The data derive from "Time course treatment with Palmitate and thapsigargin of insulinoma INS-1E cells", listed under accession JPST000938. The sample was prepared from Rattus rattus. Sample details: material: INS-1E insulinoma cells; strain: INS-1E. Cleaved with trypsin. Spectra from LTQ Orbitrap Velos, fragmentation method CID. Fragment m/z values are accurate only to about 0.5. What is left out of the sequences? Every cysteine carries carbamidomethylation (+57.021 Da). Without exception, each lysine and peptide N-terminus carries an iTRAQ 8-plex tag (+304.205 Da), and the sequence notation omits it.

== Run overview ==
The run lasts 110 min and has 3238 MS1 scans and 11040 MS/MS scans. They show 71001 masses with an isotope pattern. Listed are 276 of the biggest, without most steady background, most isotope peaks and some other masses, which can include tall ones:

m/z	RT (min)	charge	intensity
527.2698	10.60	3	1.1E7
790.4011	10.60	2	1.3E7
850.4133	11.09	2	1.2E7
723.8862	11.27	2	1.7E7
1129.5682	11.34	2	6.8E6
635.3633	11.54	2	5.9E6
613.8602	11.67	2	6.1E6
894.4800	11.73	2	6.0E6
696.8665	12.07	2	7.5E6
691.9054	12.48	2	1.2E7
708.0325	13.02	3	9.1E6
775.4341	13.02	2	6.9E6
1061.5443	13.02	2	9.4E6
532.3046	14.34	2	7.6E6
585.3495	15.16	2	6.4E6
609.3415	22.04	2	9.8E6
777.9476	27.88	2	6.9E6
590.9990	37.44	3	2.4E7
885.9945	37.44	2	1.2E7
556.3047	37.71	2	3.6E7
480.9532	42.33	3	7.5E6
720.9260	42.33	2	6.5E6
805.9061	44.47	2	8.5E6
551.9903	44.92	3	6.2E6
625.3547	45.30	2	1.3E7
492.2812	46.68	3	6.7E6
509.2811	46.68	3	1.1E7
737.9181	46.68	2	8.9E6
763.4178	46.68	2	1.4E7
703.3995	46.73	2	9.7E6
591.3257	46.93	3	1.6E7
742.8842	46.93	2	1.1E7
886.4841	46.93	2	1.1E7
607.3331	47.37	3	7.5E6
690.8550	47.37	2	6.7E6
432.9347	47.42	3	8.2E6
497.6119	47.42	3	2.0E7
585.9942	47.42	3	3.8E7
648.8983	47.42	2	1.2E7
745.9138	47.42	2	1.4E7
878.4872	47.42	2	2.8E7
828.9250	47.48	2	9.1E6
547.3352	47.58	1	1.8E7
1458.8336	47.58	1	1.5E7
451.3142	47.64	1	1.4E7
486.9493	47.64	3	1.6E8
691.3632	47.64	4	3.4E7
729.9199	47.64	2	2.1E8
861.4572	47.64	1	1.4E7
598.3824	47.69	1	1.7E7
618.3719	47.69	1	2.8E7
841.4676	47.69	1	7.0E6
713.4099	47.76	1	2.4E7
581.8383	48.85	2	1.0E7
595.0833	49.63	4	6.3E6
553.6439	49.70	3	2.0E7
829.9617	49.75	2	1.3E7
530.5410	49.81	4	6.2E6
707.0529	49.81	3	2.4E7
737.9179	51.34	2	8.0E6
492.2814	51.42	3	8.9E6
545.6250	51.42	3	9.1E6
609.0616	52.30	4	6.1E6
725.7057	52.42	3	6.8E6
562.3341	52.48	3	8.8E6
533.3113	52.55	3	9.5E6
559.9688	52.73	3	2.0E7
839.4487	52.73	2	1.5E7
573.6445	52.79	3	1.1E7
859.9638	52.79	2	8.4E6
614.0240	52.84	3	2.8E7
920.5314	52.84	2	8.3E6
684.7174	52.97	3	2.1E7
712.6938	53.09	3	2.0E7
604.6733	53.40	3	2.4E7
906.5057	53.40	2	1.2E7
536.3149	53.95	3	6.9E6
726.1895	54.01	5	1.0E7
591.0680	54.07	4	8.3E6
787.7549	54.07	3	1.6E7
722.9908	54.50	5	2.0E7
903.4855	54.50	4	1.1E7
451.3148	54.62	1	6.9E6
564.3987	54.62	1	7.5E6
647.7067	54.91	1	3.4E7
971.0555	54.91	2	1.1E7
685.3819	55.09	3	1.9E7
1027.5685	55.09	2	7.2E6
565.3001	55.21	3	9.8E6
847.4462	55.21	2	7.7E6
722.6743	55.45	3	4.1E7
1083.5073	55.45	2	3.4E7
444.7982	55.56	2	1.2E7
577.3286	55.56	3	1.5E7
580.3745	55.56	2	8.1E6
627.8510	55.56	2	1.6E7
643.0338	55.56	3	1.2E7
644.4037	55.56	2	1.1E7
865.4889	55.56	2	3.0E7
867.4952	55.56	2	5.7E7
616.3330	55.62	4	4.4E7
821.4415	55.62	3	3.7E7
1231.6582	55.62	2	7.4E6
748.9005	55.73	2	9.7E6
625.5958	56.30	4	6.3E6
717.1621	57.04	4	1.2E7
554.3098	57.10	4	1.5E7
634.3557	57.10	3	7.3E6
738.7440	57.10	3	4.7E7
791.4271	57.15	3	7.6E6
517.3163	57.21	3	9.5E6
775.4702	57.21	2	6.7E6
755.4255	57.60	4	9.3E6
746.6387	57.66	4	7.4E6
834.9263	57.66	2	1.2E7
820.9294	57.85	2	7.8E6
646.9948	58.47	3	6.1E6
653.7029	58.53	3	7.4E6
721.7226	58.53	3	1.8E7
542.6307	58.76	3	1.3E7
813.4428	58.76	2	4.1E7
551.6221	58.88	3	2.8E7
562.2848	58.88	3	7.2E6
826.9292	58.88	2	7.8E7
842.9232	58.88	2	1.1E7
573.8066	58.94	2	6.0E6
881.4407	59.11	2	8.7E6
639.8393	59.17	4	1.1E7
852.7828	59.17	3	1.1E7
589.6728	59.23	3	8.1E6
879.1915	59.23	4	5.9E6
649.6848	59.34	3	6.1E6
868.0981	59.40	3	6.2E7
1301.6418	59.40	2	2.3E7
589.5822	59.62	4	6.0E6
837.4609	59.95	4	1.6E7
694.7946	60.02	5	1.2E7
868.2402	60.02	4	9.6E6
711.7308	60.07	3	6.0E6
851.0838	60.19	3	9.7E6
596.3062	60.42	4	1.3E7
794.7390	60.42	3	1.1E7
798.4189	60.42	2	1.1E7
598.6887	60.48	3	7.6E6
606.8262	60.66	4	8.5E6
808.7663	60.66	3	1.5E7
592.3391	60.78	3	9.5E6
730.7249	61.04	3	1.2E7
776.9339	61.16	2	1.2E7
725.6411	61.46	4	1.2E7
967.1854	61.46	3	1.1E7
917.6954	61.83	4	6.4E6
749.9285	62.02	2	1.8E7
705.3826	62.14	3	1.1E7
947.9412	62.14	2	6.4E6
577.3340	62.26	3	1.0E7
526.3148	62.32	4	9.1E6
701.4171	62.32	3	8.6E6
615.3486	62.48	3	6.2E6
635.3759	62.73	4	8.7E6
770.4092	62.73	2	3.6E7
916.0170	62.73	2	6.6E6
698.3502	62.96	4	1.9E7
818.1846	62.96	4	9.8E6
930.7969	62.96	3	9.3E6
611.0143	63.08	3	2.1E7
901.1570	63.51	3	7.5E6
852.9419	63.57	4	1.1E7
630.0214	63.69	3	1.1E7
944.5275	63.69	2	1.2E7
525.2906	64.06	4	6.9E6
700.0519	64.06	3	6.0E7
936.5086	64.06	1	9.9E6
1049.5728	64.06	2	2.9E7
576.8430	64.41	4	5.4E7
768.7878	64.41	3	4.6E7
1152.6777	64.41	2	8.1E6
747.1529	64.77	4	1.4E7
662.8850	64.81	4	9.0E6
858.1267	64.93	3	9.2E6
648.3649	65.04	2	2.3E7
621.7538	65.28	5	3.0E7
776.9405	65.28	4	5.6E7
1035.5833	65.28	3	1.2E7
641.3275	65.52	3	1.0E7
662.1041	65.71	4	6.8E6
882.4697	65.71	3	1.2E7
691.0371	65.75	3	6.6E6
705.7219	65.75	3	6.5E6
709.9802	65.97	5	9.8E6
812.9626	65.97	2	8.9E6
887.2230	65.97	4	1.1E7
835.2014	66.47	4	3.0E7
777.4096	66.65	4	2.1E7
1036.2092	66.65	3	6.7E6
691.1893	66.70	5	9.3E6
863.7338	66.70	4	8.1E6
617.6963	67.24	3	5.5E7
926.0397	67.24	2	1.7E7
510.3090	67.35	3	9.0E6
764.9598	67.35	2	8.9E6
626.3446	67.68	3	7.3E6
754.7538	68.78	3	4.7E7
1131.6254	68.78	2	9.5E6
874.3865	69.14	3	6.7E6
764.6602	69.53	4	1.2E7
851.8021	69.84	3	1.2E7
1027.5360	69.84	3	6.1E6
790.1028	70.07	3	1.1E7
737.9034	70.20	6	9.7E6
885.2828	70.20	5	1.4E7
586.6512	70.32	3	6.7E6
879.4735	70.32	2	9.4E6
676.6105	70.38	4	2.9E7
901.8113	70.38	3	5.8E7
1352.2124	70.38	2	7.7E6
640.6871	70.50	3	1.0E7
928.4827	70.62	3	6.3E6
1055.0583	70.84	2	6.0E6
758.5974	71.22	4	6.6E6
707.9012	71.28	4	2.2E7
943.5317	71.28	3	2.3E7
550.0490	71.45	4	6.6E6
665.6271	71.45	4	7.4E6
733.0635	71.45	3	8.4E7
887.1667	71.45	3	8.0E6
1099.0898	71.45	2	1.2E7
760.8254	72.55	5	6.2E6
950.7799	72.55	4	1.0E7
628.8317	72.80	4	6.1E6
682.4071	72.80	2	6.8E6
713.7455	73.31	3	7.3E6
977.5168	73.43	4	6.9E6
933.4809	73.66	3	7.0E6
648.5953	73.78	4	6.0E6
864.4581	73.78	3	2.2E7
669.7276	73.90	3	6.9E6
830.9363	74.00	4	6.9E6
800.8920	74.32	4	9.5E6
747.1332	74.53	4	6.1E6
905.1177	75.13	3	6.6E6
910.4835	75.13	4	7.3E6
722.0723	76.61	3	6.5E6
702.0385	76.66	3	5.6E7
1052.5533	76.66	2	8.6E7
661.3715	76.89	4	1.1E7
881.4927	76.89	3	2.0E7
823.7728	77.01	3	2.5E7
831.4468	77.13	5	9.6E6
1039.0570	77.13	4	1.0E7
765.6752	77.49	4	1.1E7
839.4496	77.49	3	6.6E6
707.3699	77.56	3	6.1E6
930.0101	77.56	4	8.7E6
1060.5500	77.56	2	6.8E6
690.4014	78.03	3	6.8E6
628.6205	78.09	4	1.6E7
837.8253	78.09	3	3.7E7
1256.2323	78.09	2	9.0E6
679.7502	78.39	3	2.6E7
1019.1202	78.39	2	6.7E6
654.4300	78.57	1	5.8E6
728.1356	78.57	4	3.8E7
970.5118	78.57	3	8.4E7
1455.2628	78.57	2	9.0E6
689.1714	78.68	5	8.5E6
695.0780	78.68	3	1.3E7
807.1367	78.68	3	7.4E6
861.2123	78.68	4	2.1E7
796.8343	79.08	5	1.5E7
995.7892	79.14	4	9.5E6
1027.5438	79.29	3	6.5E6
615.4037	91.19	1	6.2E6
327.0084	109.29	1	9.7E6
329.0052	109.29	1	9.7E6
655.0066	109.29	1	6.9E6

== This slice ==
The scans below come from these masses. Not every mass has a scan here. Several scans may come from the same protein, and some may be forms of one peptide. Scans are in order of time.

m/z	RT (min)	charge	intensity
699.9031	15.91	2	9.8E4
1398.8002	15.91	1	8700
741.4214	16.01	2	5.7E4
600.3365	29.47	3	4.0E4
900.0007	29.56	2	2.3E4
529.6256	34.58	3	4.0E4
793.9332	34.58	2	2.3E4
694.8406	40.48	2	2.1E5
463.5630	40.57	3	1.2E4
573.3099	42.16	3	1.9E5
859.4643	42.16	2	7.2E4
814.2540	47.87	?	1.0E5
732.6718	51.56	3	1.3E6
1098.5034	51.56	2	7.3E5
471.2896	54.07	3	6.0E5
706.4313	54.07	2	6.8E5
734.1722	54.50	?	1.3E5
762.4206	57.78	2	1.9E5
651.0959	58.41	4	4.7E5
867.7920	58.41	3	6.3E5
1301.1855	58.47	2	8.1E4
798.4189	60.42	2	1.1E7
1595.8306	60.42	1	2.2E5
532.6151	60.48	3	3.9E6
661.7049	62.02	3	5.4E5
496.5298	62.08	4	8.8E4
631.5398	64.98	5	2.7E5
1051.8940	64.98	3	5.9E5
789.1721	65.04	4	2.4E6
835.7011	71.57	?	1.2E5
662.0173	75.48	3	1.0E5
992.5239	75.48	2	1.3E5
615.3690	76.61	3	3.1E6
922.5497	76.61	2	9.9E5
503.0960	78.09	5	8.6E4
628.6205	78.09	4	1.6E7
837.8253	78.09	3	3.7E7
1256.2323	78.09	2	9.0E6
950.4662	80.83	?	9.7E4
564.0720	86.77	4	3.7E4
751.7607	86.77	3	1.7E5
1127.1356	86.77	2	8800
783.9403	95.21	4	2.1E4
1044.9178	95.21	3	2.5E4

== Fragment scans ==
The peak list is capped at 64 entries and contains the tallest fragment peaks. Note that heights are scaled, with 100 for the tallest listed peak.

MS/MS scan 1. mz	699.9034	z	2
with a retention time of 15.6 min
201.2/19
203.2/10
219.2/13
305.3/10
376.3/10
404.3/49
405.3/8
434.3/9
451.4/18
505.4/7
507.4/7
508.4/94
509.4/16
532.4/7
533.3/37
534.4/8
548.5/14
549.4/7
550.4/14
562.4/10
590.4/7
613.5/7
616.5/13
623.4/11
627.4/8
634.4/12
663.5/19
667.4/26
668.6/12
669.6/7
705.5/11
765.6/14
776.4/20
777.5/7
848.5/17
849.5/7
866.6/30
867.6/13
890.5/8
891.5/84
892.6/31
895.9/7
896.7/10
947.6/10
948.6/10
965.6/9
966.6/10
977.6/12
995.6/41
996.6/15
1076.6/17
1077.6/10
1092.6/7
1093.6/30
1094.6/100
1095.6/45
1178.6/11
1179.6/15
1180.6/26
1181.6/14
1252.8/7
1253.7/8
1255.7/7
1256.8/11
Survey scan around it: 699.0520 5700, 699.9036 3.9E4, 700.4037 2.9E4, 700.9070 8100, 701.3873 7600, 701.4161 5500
Identified fragments: 376.3 is a1, 404.3 is b1, 405.3 is b1 iso1, 451.4 is y1, 505.4 is a2, 508.4 is y2, 509.4 is y2 iso1, 533.3 is b2, 534.4 is b2 iso1, 616.5 is b3-H2O, 623.4 is y3, 634.4 is b3, 705.5 is b4, 765.6 is y5, 776.4 is b5, 777.5 is b5 iso1, 866.6 is y6, 867.6 is y6 iso1, 891.5 is b6, 892.6 is b6 iso1, 948.6 is b7, 977.6 is y7-H2O, 995.6 is y7, 996.6 is y7 iso1
Ranked matches: {"VETAADGK": "99%"}
Source protein: General transcription factor IIE subunit 1 (Gtf2e1, A6IR94, Rattus norvegicus)

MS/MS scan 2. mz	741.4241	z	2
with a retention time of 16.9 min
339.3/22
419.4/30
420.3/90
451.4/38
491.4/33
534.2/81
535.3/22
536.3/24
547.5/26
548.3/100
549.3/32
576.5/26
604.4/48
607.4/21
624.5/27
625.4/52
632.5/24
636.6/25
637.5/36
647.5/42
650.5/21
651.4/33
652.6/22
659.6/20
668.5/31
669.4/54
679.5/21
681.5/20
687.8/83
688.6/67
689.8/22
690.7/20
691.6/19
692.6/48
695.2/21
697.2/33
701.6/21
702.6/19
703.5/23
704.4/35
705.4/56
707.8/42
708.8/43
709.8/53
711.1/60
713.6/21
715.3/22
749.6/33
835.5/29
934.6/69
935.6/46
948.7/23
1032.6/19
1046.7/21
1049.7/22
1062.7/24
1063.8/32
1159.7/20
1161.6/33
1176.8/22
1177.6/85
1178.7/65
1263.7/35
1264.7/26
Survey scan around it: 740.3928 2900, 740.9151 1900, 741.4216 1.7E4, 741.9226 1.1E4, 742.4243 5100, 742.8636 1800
Identified fragments: 419.4 is b1, 451.4 is y1, 534.2 is b2, 535.3 is b2 iso1, 548.3 is y2, 549.3 is y2 iso1, 647.5 is b3, 835.5 is y5, 934.6 is b6, 935.6 is b6 iso1, 948.7 is y6, 1046.7 is y7-NH3, 1063.8 is y7
Ranked matches: {"NDITGEPK": "95%"}
Source protein: NAD(P)H dehydrogenase [quinone] 1 (Nqo1, P05982, Rattus norvegicus)

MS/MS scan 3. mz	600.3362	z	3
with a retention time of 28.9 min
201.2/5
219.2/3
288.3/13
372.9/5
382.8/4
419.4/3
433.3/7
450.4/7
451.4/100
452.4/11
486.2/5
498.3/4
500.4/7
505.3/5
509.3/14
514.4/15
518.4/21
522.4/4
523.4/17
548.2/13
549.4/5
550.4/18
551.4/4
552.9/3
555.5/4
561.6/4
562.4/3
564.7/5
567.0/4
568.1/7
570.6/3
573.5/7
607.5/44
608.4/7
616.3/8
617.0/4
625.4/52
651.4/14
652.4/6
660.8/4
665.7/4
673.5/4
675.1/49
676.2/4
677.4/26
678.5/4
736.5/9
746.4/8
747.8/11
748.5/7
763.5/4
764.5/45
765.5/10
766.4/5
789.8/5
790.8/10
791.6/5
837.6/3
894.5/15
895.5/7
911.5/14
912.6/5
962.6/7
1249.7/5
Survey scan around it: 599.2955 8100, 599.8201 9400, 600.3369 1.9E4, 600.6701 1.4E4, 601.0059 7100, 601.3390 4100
Identified fragments: 419.4 is y5++, 433.3 is y1-H2O, 451.4 is y1, 452.4 is y1 iso1, 509.3 is y7-H2O++, 518.4 is y7++, 523.4 is b8-H2O++, 550.4 is y2, 551.4 is y2 iso1, 552.9 is y8-H2O++, 607.5 is y3, 608.4 is y3 iso1, 616.3 is b10-H2O++, 625.4 is b10++, 675.1 is b11++, 677.4 is b4, 678.5 is b4 iso1, 736.5 is y4, 746.4 is b5-H2O, 764.5 is b5, 765.5 is b5 iso1, 837.6 is y5, 962.6 is b7, 1249.7 is b10
Ranked matches: {"SADVSPTTEGVK": "99%"}
Source protein: Tripartite motif-containing protein 2 (Trim2, D3ZQG6, Rattus norvegicus)

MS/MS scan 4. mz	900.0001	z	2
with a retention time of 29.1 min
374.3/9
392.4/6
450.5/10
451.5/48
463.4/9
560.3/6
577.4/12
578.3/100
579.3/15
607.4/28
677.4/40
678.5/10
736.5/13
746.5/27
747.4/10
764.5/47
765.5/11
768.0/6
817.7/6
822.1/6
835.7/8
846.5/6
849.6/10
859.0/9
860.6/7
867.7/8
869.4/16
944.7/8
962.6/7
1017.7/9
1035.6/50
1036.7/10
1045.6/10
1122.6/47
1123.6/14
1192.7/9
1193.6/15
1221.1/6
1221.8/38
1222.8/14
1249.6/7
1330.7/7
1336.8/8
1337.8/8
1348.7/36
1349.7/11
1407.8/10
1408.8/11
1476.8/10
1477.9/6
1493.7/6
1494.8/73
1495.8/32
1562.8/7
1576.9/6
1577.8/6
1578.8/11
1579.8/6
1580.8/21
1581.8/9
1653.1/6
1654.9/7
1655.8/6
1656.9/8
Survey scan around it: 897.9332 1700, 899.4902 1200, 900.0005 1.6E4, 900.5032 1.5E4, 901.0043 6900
Same neutral mass as scan 3, in a different charge state and at about the same time. Shared peaks include that scan's b4, b5, b7, b10, y1, y3 and y4.
Identified fragments: 392.4 is b1, 451.5 is y1, 463.4 is b2, 560.3 is b3-H2O, 578.3 is b3, 579.3 is b3 iso1, 607.4 is y3, 677.4 is b4, 678.5 is b4 iso1, 736.5 is y4, 746.5 is b5-H2O, 747.4 is b5-H2O iso1, 764.5 is b5, 765.5 is b5 iso1, 962.6 is b7, 1035.6 is y7, 1036.7 is y7 iso1, 1045.6 is b8-H2O, 1122.6 is y8, 1123.6 is y8 iso1, 1192.7 is b9, 1221.8 is y9, 1222.8 is y9 iso1, 1249.6 is b10, 1330.7 is b11-H2O, 1336.8 is y10, 1337.8 is y10 iso1, 1348.7 is b11, 1349.7 is b11 iso1, 1407.8 is y11, 1408.8 is y11 iso1
Ranked matches: {"SADVSPTTEGVK": "99%"}
Source protein: Tripartite motif-containing protein 2 (Trim2, D3ZQG6, Rattus norvegicus)

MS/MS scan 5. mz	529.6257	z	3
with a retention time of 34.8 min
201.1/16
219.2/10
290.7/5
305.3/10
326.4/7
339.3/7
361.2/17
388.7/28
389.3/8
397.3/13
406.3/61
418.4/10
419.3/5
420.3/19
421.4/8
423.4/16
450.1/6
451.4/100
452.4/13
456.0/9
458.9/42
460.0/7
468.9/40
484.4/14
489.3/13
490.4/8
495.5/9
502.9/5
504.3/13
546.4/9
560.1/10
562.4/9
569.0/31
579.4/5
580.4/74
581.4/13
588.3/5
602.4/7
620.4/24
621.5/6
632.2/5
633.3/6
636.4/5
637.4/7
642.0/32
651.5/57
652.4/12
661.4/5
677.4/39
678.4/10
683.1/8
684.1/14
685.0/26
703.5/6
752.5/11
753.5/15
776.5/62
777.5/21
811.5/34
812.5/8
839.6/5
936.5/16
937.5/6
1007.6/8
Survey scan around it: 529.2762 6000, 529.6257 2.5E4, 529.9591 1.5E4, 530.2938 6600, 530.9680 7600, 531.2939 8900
Identified fragments: 290.7 is y2++, 326.4 is y3++, 339.3 is b4++, 388.7 is b5++, 397.3 is y4-H2O++, 406.3 is y4++, 420.3 is b1, 451.4 is y1, 452.4 is y1 iso1, 456.0 is y5++, 468.9 is b6++, 484.4 is y6++, 489.3 is b2-H2O, 495.5 is b7-H2O++, 504.3 is b7++, 562.4 is y2-H2O, 569.0 is b8++, 580.4 is y2, 581.4 is y2 iso1, 602.4 is b3-H2O, 620.4 is b3, 621.5 is b3 iso1, 651.5 is y3, 652.4 is y3 iso1, 677.4 is b4, 678.4 is b4 iso1, 776.5 is b5, 777.5 is b5 iso1, 811.5 is y4, 812.5 is y4 iso1, 936.5 is b6, 937.5 is b6 iso1, 1007.6 is b7
Ranked matches: {"DSIGVCAEK": "99%"}
Source protein: Cytokine receptor-like factor 3 (Crlf3, A0A8I6AEZ7, Rattus norvegicus)

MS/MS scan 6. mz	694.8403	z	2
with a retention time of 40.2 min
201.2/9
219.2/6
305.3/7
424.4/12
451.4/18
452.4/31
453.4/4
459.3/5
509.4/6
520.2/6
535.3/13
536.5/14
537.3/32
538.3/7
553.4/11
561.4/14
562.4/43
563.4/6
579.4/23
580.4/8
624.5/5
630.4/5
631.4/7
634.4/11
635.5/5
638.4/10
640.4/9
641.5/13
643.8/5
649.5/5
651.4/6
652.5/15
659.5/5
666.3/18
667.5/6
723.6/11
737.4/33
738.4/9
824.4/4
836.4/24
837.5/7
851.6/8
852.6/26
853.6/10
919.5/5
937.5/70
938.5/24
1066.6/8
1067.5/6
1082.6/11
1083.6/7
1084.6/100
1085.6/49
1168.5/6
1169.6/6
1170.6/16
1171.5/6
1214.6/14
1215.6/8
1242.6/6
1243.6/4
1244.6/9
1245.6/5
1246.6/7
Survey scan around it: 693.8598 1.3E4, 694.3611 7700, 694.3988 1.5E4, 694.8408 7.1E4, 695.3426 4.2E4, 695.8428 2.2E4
Identified fragments: 424.4 is a1, 452.4 is b1, 453.4 is b1 iso1, 520.2 is y4-NH3, 535.3 is b2-H2O, 537.3 is y4, 538.3 is y4 iso1, 553.4 is b2, 624.5 is a3, 634.4 is b3-H2O, 652.5 is b3, 666.3 is y5, 723.6 is b4, 737.4 is y6, 738.4 is y6 iso1, 836.4 is y7, 837.5 is y7 iso1, 852.6 is b5, 853.6 is b5 iso1, 919.5 is y8-H2O, 937.5 is y8, 938.5 is y8 iso1, 1214.6 is b8, 1215.6 is b8 iso1
Ranked matches: {"FTVAESCDR": "99%"}
Source protein: Transducin-like enhancer protein 3 (Tle3, Q9JIT3, Rattus norvegicus)

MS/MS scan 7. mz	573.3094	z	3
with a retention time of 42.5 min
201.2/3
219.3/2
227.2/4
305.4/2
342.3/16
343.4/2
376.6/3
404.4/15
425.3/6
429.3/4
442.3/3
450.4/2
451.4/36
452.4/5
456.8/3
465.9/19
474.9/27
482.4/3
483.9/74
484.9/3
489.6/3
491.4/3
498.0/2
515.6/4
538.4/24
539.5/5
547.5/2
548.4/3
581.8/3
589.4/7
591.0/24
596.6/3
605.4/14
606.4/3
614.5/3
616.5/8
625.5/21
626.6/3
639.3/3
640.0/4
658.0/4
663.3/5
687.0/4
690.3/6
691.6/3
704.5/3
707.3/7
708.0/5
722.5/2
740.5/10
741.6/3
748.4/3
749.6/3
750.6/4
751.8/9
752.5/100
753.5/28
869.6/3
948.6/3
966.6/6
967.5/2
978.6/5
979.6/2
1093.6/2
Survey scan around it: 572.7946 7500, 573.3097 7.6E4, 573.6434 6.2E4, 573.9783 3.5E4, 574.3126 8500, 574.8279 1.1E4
Identified fragments: 404.4 is b1, 425.3 is b6++, 451.4 is y1, 452.4 is y1 iso1, 474.9 is y6-H2O++, 483.9 is y6++, 491.4 is b2, 538.4 is y2, 539.5 is y2 iso1, 547.5 is b8++, 548.4 is b3, 591.0 is b9++, 605.4 is b4, 606.4 is b4 iso1, 614.5 is y9++, 625.5 is y3, 626.6 is y3 iso1, 658.0 is y10++, 722.5 is y4-H2O, 740.5 is y4, 741.6 is y4 iso1, 752.5 is b5, 753.5 is b5 iso1, 869.6 is y5, 948.6 is y6-H2O, 966.6 is y6, 967.5 is y6 iso1, 978.6 is b7, 979.6 is b7 iso1, 1093.6 is b8
Ranked matches: {"VSGGFPEDSSK": "99%"}
Source protein: Syntaxin-7 (Stx7, O70257, Rattus norvegicus)

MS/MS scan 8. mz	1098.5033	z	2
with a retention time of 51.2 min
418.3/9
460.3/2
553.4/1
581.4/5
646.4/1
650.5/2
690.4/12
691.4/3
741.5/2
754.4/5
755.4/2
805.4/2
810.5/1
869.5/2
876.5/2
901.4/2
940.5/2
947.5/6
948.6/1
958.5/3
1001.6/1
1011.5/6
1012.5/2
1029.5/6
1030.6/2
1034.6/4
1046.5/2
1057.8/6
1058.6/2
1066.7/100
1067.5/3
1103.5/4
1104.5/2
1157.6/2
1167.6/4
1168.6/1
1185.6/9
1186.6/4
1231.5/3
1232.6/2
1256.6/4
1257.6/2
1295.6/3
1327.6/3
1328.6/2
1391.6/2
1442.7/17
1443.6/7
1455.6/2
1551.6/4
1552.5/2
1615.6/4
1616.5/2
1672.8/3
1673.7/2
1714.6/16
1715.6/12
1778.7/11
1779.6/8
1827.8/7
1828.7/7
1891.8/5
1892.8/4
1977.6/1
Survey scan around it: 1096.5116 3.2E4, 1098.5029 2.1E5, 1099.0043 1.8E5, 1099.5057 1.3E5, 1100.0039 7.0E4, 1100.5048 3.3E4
Identified fragments: 418.3 is b1, 553.4 is a2, 581.4 is b2, 754.4 is y6, 755.4 is y6 iso1, 958.5 is b5, 1029.5 is b6, 1030.6 is b6 iso1, 1185.6 is b8, 1186.6 is b8 iso1, 1256.6 is b9, 1257.6 is b9 iso1, 1295.6 is y13, 1327.6 is b10, 1328.6 is b10 iso1, 1442.7 is b11, 1443.6 is b11 iso1, 1615.6 is y15, 1616.5 is y15 iso1, 1672.8 is b13, 1673.7 is b13 iso1, 1778.7 is y16, 1779.6 is y16 iso1
Ranked matches: {"IYCCGAGVAADTEM(ox)TTR": "99%"}
Source protein: Proteasome subunit beta type-10 (Psmb10, Q4KM35, Rattus norvegicus)

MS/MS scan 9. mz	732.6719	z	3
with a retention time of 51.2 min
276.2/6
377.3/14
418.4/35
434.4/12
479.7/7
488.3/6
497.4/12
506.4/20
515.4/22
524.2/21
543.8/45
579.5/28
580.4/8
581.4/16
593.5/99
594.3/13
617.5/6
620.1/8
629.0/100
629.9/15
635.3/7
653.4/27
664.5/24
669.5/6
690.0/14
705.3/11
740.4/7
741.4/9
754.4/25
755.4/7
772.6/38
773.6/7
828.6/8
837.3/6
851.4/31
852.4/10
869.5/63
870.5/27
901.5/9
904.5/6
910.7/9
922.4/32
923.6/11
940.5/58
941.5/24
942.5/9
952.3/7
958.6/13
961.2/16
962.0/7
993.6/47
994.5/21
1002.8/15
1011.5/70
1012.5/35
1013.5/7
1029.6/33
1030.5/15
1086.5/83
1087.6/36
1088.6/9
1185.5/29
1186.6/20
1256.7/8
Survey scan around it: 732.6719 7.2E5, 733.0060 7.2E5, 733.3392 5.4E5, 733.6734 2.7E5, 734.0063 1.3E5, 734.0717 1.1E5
The same neutral mass as scan 8, at another charge and at about the same time. Recurring here: scan 8's b1, b2, b5, b6, b8, b9 and y6.
Identified fragments: 276.2 is y2, 377.3 is y3, 418.4 is b1, 497.4 is y9-H2O++, 506.4 is y9++ or y4-H2O, 524.2 is y4, 543.8 is b7++, 581.4 is b2, 593.5 is b8++, 629.0 is b9++, 635.3 is y5-H2O, 653.4 is y5, 664.5 is b10++, 741.4 is b3, 754.4 is y6, 755.4 is y6 iso1, 772.6 is b12++, 851.4 is y7-H2O, 869.5 is y7, 870.5 is y7 iso1, 901.5 is b4, 910.7 is b14++, 940.5 is y8, 941.5 is y8 iso1, 958.6 is b5, 961.2 is b15++, 1011.5 is y9 or b16++, 1029.6 is b6, 1030.5 is b6 iso1, 1086.5 is b7, 1087.6 is b7 iso1, 1185.5 is b8, 1186.6 is b8 iso1, 1256.7 is b9
Ranked matches: {"IYCCGAGVAADTEM(ox)TTR": "99%"}
Source protein: Proteasome subunit beta type-10 (Psmb10, Q4KM35, Rattus norvegicus)

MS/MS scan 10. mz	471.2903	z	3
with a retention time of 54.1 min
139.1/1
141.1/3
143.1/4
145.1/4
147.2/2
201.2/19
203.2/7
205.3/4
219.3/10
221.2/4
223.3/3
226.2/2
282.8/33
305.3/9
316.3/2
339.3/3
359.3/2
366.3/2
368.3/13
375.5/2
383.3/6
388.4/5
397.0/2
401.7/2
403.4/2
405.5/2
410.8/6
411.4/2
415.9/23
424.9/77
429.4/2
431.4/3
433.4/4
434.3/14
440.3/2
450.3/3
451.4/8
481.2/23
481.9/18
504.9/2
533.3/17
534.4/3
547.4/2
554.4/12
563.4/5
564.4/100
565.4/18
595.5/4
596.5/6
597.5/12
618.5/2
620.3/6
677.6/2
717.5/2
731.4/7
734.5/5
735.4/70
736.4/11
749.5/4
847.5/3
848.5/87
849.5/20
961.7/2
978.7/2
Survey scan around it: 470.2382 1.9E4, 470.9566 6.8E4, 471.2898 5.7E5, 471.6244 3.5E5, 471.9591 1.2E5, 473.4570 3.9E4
Identified fragments: 282.8 is y2++, 339.3 is y3++, 368.3 is b4++, 397.0 is y4++, 415.9 is b5-H2O++, 424.9 is b5++, 433.4 is y1-H2O, 434.3 is b1, 440.3 is y5++, 451.4 is y1, 533.3 is b2, 534.4 is b2 iso1, 547.4 is y2-NH3, 564.4 is y2, 565.4 is y2 iso1, 620.3 is b3, 677.6 is y3, 735.4 is b4, 736.4 is b4 iso1, 848.5 is b5, 849.5 is b5 iso1, 978.7 is y6
Ranked matches: {"EVSDLIK": "99%"}
Source protein: Nucleoporin 205 (Nup205, A0A8I5ZJ67, Rattus norvegicus)

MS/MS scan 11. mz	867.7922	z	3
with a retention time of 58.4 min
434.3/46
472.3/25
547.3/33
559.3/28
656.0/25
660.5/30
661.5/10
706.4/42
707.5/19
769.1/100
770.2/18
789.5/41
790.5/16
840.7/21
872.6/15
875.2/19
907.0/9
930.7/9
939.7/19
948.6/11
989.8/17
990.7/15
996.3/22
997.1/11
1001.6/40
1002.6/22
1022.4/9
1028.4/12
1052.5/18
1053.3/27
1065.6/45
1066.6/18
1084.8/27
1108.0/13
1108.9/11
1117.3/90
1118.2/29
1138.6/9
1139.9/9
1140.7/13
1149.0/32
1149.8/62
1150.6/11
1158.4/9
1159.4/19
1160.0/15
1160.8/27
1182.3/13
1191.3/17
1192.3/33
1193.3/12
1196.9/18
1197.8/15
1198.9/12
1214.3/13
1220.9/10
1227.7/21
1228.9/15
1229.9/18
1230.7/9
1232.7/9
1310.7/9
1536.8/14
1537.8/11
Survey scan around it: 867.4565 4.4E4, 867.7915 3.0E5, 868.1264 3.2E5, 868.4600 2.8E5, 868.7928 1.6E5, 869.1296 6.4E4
Identified fragments: 434.3 is b1, 472.3 is y4, 547.3 is b2, 559.3 is y5, 656.0 is y9++, 660.5 is b3, 661.5 is b3 iso1, 706.4 is y6, 707.5 is y6 iso1, 769.1 is y11++, 789.5 is b4, 790.5 is b4 iso1, 907.0 is y13++, 939.7 is b11-H2O++, 948.6 is b11++, 1022.4 is b12++, 1028.4 is y15++, 1065.6 is b13++ or b6, 1084.8 is y16++, 1138.6 is y7, 1140.7 is b15-H2O++, 1149.8 is b15++, 1214.3 is b16++, 1310.7 is y9, 1536.8 is y11, 1537.8 is y11 iso1
Ranked matches: {"ELLEM(ox)EPETAKFSPAER": "99%"}
Source protein: Endoribonuclease Dicer (Dicer1, A6JER2, Rattus norvegicus)

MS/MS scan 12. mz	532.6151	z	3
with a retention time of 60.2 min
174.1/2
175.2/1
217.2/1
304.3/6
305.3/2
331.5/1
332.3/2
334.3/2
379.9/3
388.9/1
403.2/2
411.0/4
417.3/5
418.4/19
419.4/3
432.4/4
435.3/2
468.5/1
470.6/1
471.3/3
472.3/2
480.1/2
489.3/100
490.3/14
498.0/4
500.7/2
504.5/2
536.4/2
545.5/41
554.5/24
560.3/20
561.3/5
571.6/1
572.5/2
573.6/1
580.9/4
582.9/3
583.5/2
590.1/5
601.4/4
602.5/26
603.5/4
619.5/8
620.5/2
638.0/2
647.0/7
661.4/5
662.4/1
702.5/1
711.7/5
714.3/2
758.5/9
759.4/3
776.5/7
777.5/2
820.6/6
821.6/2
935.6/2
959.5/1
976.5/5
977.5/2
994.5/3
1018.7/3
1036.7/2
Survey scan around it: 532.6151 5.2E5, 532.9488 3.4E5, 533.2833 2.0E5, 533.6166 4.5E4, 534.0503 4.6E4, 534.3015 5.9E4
Identified fragments: 304.3 is y2, 418.4 is b1, 419.4 is b1 iso1, 432.4 is y3, 489.3 is y4, 490.3 is y4 iso1, 498.0 is y8++, 545.5 is b7-H2O++ or y9-H2O++, 554.5 is y9++ or b7++, 560.3 is y5, 561.3 is y5 iso1, 582.9 is b8++, 590.1 is y10++, 602.5 is b3, 603.5 is b3 iso1, 638.0 is b9-H2O++, 647.0 is b9++, 661.4 is y6, 662.4 is y6 iso1, 711.7 is b10++, 758.5 is y7-H2O, 776.5 is y7, 777.5 is y7 iso1, 820.6 is b4, 821.6 is b4 iso1, 935.6 is b5, 976.5 is y8-H2O, 977.5 is y8-H2O iso1, 994.5 is y8, 1018.7 is b6-H2O, 1036.7 is b6
Ranked matches: {"LAIW(diox)DTAGQER": "90%"}
Source protein: Ras-related protein Rab-21 (Rab21, Q6AXT5, Rattus norvegicus) (or a close relative)

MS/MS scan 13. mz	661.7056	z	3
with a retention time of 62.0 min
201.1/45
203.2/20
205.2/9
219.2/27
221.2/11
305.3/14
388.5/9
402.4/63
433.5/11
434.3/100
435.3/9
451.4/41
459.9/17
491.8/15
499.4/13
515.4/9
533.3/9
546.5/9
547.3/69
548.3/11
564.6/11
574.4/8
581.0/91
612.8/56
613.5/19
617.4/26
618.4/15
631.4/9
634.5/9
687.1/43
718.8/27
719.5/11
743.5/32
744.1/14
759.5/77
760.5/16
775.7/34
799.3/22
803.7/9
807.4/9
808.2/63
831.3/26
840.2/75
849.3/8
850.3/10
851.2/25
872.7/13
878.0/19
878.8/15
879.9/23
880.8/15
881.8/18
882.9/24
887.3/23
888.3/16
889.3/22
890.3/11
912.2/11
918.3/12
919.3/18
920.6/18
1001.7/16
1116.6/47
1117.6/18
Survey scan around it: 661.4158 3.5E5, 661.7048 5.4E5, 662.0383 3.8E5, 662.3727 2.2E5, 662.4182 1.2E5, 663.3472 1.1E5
Identified fragments: 434.3 is b1, 435.3 is b1 iso1, 491.8 is y5++, 547.3 is b2, 548.3 is b2 iso1, 612.8 is y7++, 718.8 is y9++, 759.5 is b4, 760.5 is b4 iso1, 775.7 is y10++, 872.7 is b5, 1001.7 is b6, 1116.6 is b7, 1117.6 is b7 iso1
Ranked matches: {"ELPDLEDLM(ox)KR": "95%"}
Source protein: Glyoxalase domain-containing protein 4 (Glod4, Q5I0D1, Rattus norvegicus)

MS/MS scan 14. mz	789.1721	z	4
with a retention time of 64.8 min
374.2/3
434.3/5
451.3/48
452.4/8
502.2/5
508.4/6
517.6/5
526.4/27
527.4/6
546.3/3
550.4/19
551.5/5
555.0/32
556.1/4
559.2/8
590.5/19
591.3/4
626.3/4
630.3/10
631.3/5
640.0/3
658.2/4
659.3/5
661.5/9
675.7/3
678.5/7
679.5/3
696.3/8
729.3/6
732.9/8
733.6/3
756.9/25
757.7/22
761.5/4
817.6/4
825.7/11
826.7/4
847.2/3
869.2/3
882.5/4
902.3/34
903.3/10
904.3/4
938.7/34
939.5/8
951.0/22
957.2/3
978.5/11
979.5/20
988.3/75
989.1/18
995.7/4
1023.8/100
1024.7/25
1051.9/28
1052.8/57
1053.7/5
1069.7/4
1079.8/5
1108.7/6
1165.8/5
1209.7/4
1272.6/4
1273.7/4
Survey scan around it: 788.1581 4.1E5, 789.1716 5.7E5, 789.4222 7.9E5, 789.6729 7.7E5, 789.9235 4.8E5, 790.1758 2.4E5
Identified fragments: 434.3 is b1, 451.3 is y1, 452.4 is y1 iso1, 526.4 is y6++, 550.4 is y2, 551.5 is y2 iso1, 555.0 is y7++, 590.5 is y8++, 661.5 is y3-NH3, 678.5 is y3, 679.5 is y3 iso1, 825.7 is y4, 826.7 is y4 iso1, 882.5 is b5, 938.7 is b15++, 988.3 is b16++, 995.7 is b6, 1023.8 is b17++, 1051.9 is y6 or y17++, 1052.8 is b7, 1053.7 is b7 iso1, 1108.7 is y7
Ranked matches: {"EM(ox)TEALGPGTIRDLAVAGPEM(ox)QVK": "99%"}
Source protein: Major vault protein (Mvp, Q62667, Rattus norvegicus)

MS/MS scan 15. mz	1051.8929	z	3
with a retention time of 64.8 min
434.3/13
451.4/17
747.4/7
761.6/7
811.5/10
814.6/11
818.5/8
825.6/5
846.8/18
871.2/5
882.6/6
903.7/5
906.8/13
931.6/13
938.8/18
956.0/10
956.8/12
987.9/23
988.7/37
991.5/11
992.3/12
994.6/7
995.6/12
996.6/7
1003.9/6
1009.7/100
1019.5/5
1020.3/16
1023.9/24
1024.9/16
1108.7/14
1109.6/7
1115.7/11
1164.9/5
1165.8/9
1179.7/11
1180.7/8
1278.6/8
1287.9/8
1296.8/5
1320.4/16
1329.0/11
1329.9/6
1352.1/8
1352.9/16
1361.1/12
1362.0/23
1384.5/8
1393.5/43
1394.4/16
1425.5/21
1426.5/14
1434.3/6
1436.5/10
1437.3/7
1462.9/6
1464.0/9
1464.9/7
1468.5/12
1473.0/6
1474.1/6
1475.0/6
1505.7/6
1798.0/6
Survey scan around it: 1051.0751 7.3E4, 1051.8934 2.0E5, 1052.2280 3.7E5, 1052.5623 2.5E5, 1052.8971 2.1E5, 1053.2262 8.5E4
The same neutral mass as scan 14, in a different charge state and at about the same time. Recurring here: that scan's b5, b6, b15++, b16++, b17++, y1, y4 and y7.
Identified fragments: 434.3 is b1, 451.4 is y1, 811.5 is b4, 825.6 is y4, 846.8 is b13++, 882.6 is b5, 938.8 is b15++, 987.9 is b16++, 995.6 is b6, 996.6 is b6 iso1, 1023.9 is b17++, 1108.7 is y7, 1109.6 is y7 iso1, 1179.7 is y8, 1180.7 is y8 iso1, 1361.1 is y23++, 1462.9 is y11
Ranked matches: {"EM(ox)TEALGPGTIRDLAVAGPEM(ox)QVK": "90%"}
Source protein: Major vault protein (Mvp, Q62667, Rattus norvegicus)

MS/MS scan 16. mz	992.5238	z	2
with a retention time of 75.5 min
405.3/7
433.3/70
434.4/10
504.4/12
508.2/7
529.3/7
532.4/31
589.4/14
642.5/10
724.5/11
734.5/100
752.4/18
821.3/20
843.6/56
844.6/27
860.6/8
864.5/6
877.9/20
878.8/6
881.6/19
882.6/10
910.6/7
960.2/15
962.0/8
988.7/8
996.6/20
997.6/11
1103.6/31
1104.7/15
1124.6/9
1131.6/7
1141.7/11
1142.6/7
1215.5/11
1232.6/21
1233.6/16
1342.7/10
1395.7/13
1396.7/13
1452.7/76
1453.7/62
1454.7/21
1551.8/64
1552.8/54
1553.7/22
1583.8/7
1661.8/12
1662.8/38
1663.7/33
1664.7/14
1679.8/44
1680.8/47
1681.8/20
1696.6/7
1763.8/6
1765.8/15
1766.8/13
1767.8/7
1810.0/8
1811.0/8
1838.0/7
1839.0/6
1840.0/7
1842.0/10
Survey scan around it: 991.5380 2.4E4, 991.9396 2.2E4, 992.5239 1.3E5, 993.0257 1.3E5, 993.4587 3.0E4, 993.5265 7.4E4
Identified fragments: 405.3 is a1, 433.3 is b1, 434.4 is b1 iso1, 504.4 is a2, 529.3 is y4, 532.4 is b2, 589.4 is b3, 642.5 is y5, 724.5 is a4, 734.5 is b4-H2O, 752.4 is b4, 860.6 is y6, 864.5 is b5-NH3, 881.6 is b5, 882.6 is b5 iso1, 988.7 is y7, 996.6 is b6, 997.6 is b6 iso1, 1103.6 is y8, 1104.7 is y8 iso1, 1124.6 is b7, 1232.6 is y9, 1233.6 is y9 iso1, 1342.7 is b8, 1395.7 is y10, 1396.7 is y10 iso1, 1452.7 is y11, 1453.7 is y11 iso1, 1551.8 is y12, 1552.8 is y12 iso1, 1583.8 is b10, 1810.0 is b12, 1811.0 is b12 iso1
Ranked matches: {"QVGYEDQW(diox)LQLLR": "90%"}
Source protein: Multifunctional procollagen lysine hydroxylase and glycosyltransferase LH3 (Plod3, Q5U367, Rattus norvegicus)

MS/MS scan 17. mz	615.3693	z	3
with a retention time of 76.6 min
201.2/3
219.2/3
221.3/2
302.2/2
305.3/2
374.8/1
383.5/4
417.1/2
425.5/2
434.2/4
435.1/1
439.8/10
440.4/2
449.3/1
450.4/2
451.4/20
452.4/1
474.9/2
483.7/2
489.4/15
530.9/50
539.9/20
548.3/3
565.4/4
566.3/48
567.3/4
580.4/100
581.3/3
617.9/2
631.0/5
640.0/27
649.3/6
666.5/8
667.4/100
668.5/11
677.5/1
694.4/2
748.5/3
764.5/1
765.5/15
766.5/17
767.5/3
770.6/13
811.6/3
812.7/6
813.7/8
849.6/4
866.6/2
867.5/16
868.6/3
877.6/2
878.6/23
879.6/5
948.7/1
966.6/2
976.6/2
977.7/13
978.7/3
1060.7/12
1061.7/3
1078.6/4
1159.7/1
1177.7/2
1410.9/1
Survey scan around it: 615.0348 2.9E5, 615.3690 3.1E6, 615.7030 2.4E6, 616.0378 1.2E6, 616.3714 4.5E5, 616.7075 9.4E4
Identified fragments: 425.5 is y5-H2O++, 439.8 is b5++, 451.4 is y1, 452.4 is y1 iso1, 489.4 is b6++, 530.9 is b7-H2O++, 539.9 is b7++, 548.3 is y2-H2O, 566.3 is y2, 567.3 is y2 iso1, 580.4 is b8-H2O++, 631.0 is b9-H2O++, 640.0 is b9++, 649.3 is y3-H2O, 666.5 is a3, 667.4 is y3, 668.5 is y3 iso1, 694.4 is b3, 765.5 is b4, 766.5 is y4, 767.5 is y4 iso1, 849.6 is y5-H2O, 867.5 is y5, 868.6 is y5 iso1, 878.6 is b5, 879.6 is b5 iso1, 966.6 is y6, 977.7 is b6, 978.7 is b6 iso1, 1060.7 is b7-H2O, 1078.6 is b7, 1410.9 is y10
Ranked matches: {"EFLALVTVTDK": "99%"}
Source protein: PNMA family member 8B (Pnma8b, D3ZQN3, Rattus norvegicus)

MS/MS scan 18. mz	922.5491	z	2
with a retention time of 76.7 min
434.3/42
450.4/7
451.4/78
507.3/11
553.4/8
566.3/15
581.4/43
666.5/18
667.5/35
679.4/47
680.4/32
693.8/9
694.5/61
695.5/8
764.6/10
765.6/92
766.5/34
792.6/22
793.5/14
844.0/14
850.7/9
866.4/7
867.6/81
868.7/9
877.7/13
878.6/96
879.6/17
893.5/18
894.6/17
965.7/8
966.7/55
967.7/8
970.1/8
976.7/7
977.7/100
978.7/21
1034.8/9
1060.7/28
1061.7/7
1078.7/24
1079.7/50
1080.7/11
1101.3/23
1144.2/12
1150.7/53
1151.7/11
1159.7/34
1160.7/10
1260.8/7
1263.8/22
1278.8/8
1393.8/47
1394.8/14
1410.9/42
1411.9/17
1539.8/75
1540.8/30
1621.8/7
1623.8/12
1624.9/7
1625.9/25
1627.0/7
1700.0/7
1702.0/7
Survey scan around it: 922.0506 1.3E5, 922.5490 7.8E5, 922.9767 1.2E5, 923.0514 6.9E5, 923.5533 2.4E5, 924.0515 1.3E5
Same neutral mass as scan 17, in a different charge state and at about the same time. Shared peaks include scan 17's b7, y1, y2, y3, y4, y5, y6 and y10.
Identified fragments: 434.3 is b1, 451.4 is y1, 553.4 is a2, 566.3 is y2, 581.4 is b2, 666.5 is a3, 667.5 is y3, 694.5 is b3, 695.5 is b3 iso1, 765.6 is b4, 766.5 is y4, 867.6 is y5, 868.7 is y5 iso1, 878.6 is b5, 879.6 is b5 iso1, 966.7 is y6, 967.7 is y6 iso1, 977.7 is b6, 978.7 is b6 iso1, 1060.7 is b7-H2O, 1078.7 is b7, 1079.7 is y7, 1080.7 is y7 iso1, 1150.7 is y8, 1151.7 is y8 iso1, 1159.7 is b8-H2O, 1160.7 is b8-H2O iso1, 1260.8 is b9-H2O, 1263.8 is y9, 1278.8 is b9, 1393.8 is b10, 1394.8 is b10 iso1, 1410.9 is y10, 1411.9 is y10 iso1
Ranked matches: {"EFLALVTVTDK": "99%"}
Source protein: PNMA family member 8B (Pnma8b, D3ZQN3, Rattus norvegicus)

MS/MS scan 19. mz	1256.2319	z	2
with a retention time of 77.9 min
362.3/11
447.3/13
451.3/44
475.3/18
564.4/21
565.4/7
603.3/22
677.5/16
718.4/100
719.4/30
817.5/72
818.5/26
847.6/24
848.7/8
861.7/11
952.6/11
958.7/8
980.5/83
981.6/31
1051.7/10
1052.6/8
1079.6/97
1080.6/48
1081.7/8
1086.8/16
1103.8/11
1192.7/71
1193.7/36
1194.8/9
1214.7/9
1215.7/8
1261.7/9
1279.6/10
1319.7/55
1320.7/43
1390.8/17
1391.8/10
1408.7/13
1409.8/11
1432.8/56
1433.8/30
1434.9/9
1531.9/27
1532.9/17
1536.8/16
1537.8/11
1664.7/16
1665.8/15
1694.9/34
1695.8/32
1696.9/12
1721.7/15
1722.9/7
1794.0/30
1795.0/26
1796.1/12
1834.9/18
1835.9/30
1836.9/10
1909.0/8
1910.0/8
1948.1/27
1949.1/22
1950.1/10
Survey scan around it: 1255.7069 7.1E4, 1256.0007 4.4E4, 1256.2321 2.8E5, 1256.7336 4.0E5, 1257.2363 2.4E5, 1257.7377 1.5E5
Identified fragments: 362.3 is b1, 447.3 is a2, 451.3 is y1, 475.3 is b2, 564.4 is y2, 565.4 is y2 iso1, 603.3 is b3, 677.5 is y3, 718.4 is b4, 719.4 is b4 iso1, 817.5 is b5, 818.5 is b5 iso1, 847.6 is y5, 848.7 is y5 iso1, 952.6 is a6, 980.5 is b6, 981.6 is b6 iso1, 1051.7 is a7, 1079.6 is b7, 1080.6 is b7 iso1, 1086.8 is y7-NH3, 1103.8 is y7, 1192.7 is b8, 1193.7 is b8 iso1, 1214.7 is y8-H2O, 1261.7 is b9-H2O, 1279.6 is b9, 1319.7 is y9, 1320.7 is y9 iso1, 1390.8 is b10-H2O, 1391.8 is b10-H2O iso1, 1408.7 is b10, 1409.8 is b10 iso1, 1432.8 is y10, 1433.8 is y10 iso1, 1531.9 is y11, 1532.9 is y11 iso1, 1536.8 is b11, 1537.8 is b11 iso1, 1664.7 is b12, 1665.8 is b12 iso1, 1694.9 is y12, 1695.8 is y12 iso1, 1794.0 is y13, 1795.0 is y13 iso1, 1834.9 is b14, 1909.0 is y14, 1910.0 is y14 iso1, 1948.1 is b15, 1949.1 is b15 iso1
Ranked matches: {"GIQDVYVLSEQQGLLLK": "99%"}
Source protein: Major vault protein (Mvp, Q62667, Rattus norvegicus)

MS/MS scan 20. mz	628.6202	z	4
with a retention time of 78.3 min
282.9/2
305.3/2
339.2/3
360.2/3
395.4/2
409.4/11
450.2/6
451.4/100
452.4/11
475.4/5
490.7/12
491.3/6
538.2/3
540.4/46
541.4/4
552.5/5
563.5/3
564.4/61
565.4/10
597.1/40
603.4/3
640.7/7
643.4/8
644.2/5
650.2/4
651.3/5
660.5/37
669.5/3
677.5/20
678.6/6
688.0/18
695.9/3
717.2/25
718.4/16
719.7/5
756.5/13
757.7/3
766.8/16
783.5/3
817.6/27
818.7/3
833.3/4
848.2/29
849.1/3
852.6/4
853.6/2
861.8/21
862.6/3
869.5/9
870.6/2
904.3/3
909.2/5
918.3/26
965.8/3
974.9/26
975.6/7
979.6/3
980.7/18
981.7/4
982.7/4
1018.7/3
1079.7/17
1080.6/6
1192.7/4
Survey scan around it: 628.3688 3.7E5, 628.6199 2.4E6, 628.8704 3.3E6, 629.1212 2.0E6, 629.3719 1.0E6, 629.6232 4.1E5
The same neutral mass as scan 19, at another charge and at about the same time. The peaks in common include scan 19's b3, b5, b6, b7, b8, y1, y2 and y3.
Identified fragments: 282.9 is y2++, 409.4 is b5++, 451.4 is y1, 452.4 is y1 iso1, 475.4 is b2, 540.4 is b7++, 552.5 is y7++, 564.4 is y2, 565.4 is y2 iso1, 597.1 is b8++, 603.4 is b3, 660.5 is y9++, 677.5 is y3, 678.6 is y3 iso1, 717.2 is y10++, 766.8 is y11++, 817.6 is b5, 818.7 is b5 iso1, 848.2 is y12++, 861.8 is b13++, 918.3 is b14++, 974.9 is b15++, 975.6 is y6, 980.7 is b6, 981.7 is b6 iso1, 1079.7 is b7, 1080.6 is b7 iso1, 1192.7 is b8
Ranked matches: {"GIQDVYVLSEQQGLLLK": "99%"}
Source protein: Major vault protein (Mvp, Q62667, Rattus norvegicus)

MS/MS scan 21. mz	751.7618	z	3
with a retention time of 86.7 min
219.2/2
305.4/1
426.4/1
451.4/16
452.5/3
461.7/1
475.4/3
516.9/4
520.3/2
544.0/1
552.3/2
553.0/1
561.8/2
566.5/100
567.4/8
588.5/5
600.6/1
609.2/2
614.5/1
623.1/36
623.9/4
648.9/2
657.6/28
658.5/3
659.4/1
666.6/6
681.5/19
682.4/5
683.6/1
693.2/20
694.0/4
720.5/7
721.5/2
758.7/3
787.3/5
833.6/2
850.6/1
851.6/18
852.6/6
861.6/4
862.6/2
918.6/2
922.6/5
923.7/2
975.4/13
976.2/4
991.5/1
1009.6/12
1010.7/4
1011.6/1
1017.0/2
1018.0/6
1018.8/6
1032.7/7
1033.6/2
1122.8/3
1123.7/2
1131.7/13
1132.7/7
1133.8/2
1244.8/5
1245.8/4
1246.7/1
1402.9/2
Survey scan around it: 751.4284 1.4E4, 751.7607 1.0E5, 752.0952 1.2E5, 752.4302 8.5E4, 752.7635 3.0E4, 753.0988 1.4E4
Identified fragments: 451.4 is y1, 452.5 is y1 iso1, 475.4 is b2, 566.5 is y2 or b8++, 588.5 is b3, 623.1 is b9++, 657.6 is b10-H2O++, 666.6 is b10++, 681.5 is y3, 682.4 is y3 iso1, 693.2 is b11-H2O++, 758.7 is b12++, 851.6 is y5, 852.6 is y5 iso1, 861.6 is b5, 862.6 is b5 iso1, 918.6 is b6, 922.6 is y6, 923.7 is y6 iso1, 1009.6 is y7, 1010.7 is y7 iso1, 1032.7 is b7, 1033.6 is b7 iso1, 1122.8 is y8, 1123.7 is y8 iso1, 1131.7 is b8, 1132.7 is b8 iso1, 1244.8 is b9, 1245.8 is b9 iso1, 1402.9 is b11
Ranked matches: {"GLLCLGNVISALGDDK": "99%"}
Source protein: Kinesin family member 4A (Kif4a, E9PSJ3, Rattus norvegicus)

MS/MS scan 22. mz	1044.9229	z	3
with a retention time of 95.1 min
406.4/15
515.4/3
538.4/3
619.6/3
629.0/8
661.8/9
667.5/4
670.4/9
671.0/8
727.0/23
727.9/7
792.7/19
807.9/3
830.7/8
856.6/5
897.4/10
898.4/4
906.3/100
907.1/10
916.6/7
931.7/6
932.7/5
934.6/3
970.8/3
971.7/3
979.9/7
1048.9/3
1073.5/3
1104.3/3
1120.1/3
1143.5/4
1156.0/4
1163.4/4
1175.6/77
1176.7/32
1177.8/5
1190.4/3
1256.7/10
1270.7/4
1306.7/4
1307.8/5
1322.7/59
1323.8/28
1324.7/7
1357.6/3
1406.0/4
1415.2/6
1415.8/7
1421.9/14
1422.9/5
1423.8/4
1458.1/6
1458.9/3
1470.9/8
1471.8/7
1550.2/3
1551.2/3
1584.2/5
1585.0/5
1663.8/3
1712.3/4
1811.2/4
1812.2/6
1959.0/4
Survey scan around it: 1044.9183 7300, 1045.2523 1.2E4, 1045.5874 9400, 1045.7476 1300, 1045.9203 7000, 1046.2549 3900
Identified fragments: 406.4 is b1, 538.4 is y2, 629.0 is b9++, 661.8 is y8++, 667.5 is y3, 727.0 is b11-H2O++, 792.7 is b12++, 830.7 is y4, 856.6 is b13++, 897.4 is b14-H2O++, 906.3 is b14++, 916.6 is b6, 931.7 is y5, 970.8 is b15-H2O++, 979.9 is b15++, 1175.6 is y7, 1176.7 is y7 iso1, 1256.7 is b9, 1322.7 is y8, 1323.8 is y8 iso1, 1421.9 is y9, 1422.9 is y9 iso1, 1470.9 is b11, 1471.8 is b11 iso1, 1584.2 is b12, 1585.0 is b12 iso1, 1811.2 is b14, 1812.2 is b14 iso1
Ranked matches: {"TPGDQILNLTILQVFPFTYESK": "99%"}
Source protein: Phospholipid-transporting ATPase (Atp9a, A0A8I6GI47, Rattus norvegicus)

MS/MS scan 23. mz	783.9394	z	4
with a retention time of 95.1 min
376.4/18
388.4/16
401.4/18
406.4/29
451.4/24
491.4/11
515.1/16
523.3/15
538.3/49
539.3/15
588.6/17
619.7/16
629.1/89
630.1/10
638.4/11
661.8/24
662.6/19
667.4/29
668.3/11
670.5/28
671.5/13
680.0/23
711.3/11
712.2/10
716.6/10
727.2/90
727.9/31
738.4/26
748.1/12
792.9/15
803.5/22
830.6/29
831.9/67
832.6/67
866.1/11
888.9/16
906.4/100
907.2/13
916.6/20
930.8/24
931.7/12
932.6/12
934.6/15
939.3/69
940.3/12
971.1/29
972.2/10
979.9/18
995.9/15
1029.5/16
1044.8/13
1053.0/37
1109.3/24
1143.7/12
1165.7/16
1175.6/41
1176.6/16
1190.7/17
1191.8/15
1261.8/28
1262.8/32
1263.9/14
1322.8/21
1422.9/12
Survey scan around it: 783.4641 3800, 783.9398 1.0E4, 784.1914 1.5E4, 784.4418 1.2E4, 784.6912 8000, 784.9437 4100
Same neutral mass as scan 22, at another charge and at about the same time. The peaks in common include scan 22's b12++, b14++, b15++, y2, y3, y4, y7 and y8.
Identified fragments: 406.4 is b1, 451.4 is y1, 538.3 is y2, 539.3 is y2 iso1, 588.6 is y7++, 629.1 is b9++, 667.4 is y3, 668.3 is y3 iso1, 727.2 is b11-H2O++, 792.9 is b12++, 803.5 is b5, 830.6 is y4, 831.9 is y11++, 888.9 is y12++, 906.4 is b14++, 916.6 is b6, 939.3 is y13++, 979.9 is b15++, 995.9 is y14++, 1029.5 is b7, 1053.0 is y15++, 1109.3 is y16++, 1143.7 is b8, 1165.7 is y17++, 1175.6 is y7, 1176.6 is y7 iso1, 1322.8 is y8
Ranked matches: {"TPGDQILNLTILQVFPFTYESK": "99%"}
Source protein: Phospholipid-transporting ATPase (Atp9a, A0A8I6GI47, Rattus norvegicus)

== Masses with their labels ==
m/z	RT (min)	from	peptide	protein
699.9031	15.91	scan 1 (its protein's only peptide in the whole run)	VETAADGK	Gtf2e1 (rests on one peptide)
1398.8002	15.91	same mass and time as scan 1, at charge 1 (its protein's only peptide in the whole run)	VETAADGK	Gtf2e1 (rests on one peptide)
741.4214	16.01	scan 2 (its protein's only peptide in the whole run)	NDITGEPK	Nqo1 (rests on one peptide)
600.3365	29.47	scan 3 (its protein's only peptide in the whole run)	SADVSPTTEGVK	Trim2 (rests on one peptide)
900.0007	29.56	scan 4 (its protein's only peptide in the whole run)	SADVSPTTEGVK	Trim2 (rests on one peptide)
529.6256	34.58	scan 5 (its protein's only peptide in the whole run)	DSIGVCAEK	Crlf3 (rests on one peptide)
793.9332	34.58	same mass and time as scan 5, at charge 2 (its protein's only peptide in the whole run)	DSIGVCAEK	Crlf3 (rests on one peptide)
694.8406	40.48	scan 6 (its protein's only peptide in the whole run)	FTVAESCDR	Tle3 (rests on one peptide)
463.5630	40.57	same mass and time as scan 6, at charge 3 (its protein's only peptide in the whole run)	FTVAESCDR	Tle3 (rests on one peptide)
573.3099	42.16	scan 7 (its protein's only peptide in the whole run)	VSGGFPEDSSK	Stx7 (rests on one peptide)
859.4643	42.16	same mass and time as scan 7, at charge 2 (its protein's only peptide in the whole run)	VSGGFPEDSSK	Stx7 (rests on one peptide)
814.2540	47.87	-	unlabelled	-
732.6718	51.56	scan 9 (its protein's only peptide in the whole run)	IYCCGAGVAADTEM(ox)TTR	Psmb10 (rests on one peptide)
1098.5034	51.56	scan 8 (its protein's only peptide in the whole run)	IYCCGAGVAADTEM(ox)TTR	Psmb10 (rests on one peptide)
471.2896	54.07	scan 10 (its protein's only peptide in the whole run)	EVSDLIK	Nup205 (rests on one peptide)
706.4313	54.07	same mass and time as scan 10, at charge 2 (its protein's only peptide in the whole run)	EVSDLIK	Nup205 (rests on one peptide)
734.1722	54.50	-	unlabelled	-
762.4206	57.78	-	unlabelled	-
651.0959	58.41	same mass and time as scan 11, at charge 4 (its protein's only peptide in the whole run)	ELLEM(ox)EPETAKFSPAER	Dicer1 (rests on one peptide)
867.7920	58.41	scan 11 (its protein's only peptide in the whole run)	ELLEM(ox)EPETAKFSPAER	Dicer1 (rests on one peptide)
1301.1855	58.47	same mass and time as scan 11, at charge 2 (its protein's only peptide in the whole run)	ELLEM(ox)EPETAKFSPAER	Dicer1 (rests on one peptide)
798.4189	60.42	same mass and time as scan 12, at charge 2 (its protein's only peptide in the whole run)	LAIW(diox)DTAGQER	Rab21 (or a close relative) (rests on one peptide)
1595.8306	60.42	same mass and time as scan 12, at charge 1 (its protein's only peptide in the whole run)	LAIW(diox)DTAGQER	Rab21 (or a close relative) (rests on one peptide)
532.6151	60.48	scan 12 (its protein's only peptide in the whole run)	LAIW(diox)DTAGQER	Rab21 (or a close relative) (rests on one peptide)
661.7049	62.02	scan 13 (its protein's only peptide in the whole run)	ELPDLEDLM(ox)KR	Glod4 (rests on one peptide)
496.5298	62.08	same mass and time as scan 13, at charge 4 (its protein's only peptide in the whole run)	ELPDLEDLM(ox)KR	Glod4 (rests on one peptide)
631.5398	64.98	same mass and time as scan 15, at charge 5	EM(ox)TEALGPGTIRDLAVAGPEM(ox)QVK	Mvp
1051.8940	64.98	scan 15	EM(ox)TEALGPGTIRDLAVAGPEM(ox)QVK	Mvp
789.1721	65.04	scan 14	EM(ox)TEALGPGTIRDLAVAGPEM(ox)QVK	Mvp
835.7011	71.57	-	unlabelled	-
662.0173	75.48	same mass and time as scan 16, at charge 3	QVGYEDQW(diox)LQLLR	Plod3
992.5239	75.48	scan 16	QVGYEDQW(diox)LQLLR	Plod3
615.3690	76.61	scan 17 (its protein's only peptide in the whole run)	EFLALVTVTDK	Pnma8b (rests on one peptide)
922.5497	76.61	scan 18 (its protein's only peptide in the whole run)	EFLALVTVTDK	Pnma8b (rests on one peptide)
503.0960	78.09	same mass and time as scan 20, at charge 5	GIQDVYVLSEQQGLLLK	Mvp
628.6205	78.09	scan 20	GIQDVYVLSEQQGLLLK	Mvp
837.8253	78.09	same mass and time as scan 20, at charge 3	GIQDVYVLSEQQGLLLK	Mvp
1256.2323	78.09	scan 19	GIQDVYVLSEQQGLLLK	Mvp
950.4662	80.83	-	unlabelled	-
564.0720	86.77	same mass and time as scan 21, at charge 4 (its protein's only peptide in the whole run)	GLLCLGNVISALGDDK	Kif4a (rests on one peptide)
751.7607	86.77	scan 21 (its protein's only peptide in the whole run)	GLLCLGNVISALGDDK	Kif4a (rests on one peptide)
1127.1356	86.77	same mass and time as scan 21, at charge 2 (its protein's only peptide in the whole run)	GLLCLGNVISALGDDK	Kif4a (rests on one peptide)
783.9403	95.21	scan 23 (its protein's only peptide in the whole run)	TPGDQILNLTILQVFPFTYESK	Atp9a (rests on one peptide)
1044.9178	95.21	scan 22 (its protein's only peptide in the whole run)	TPGDQILNLTILQVFPFTYESK	Atp9a (rests on one peptide)

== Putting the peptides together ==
- Scans 14, 15, 19 and 20: 2 peptides of Major vault protein (Mvp, Q62667, Rattus norvegicus). These scans cover residues 319-335 and 797-820 of its 861 residues.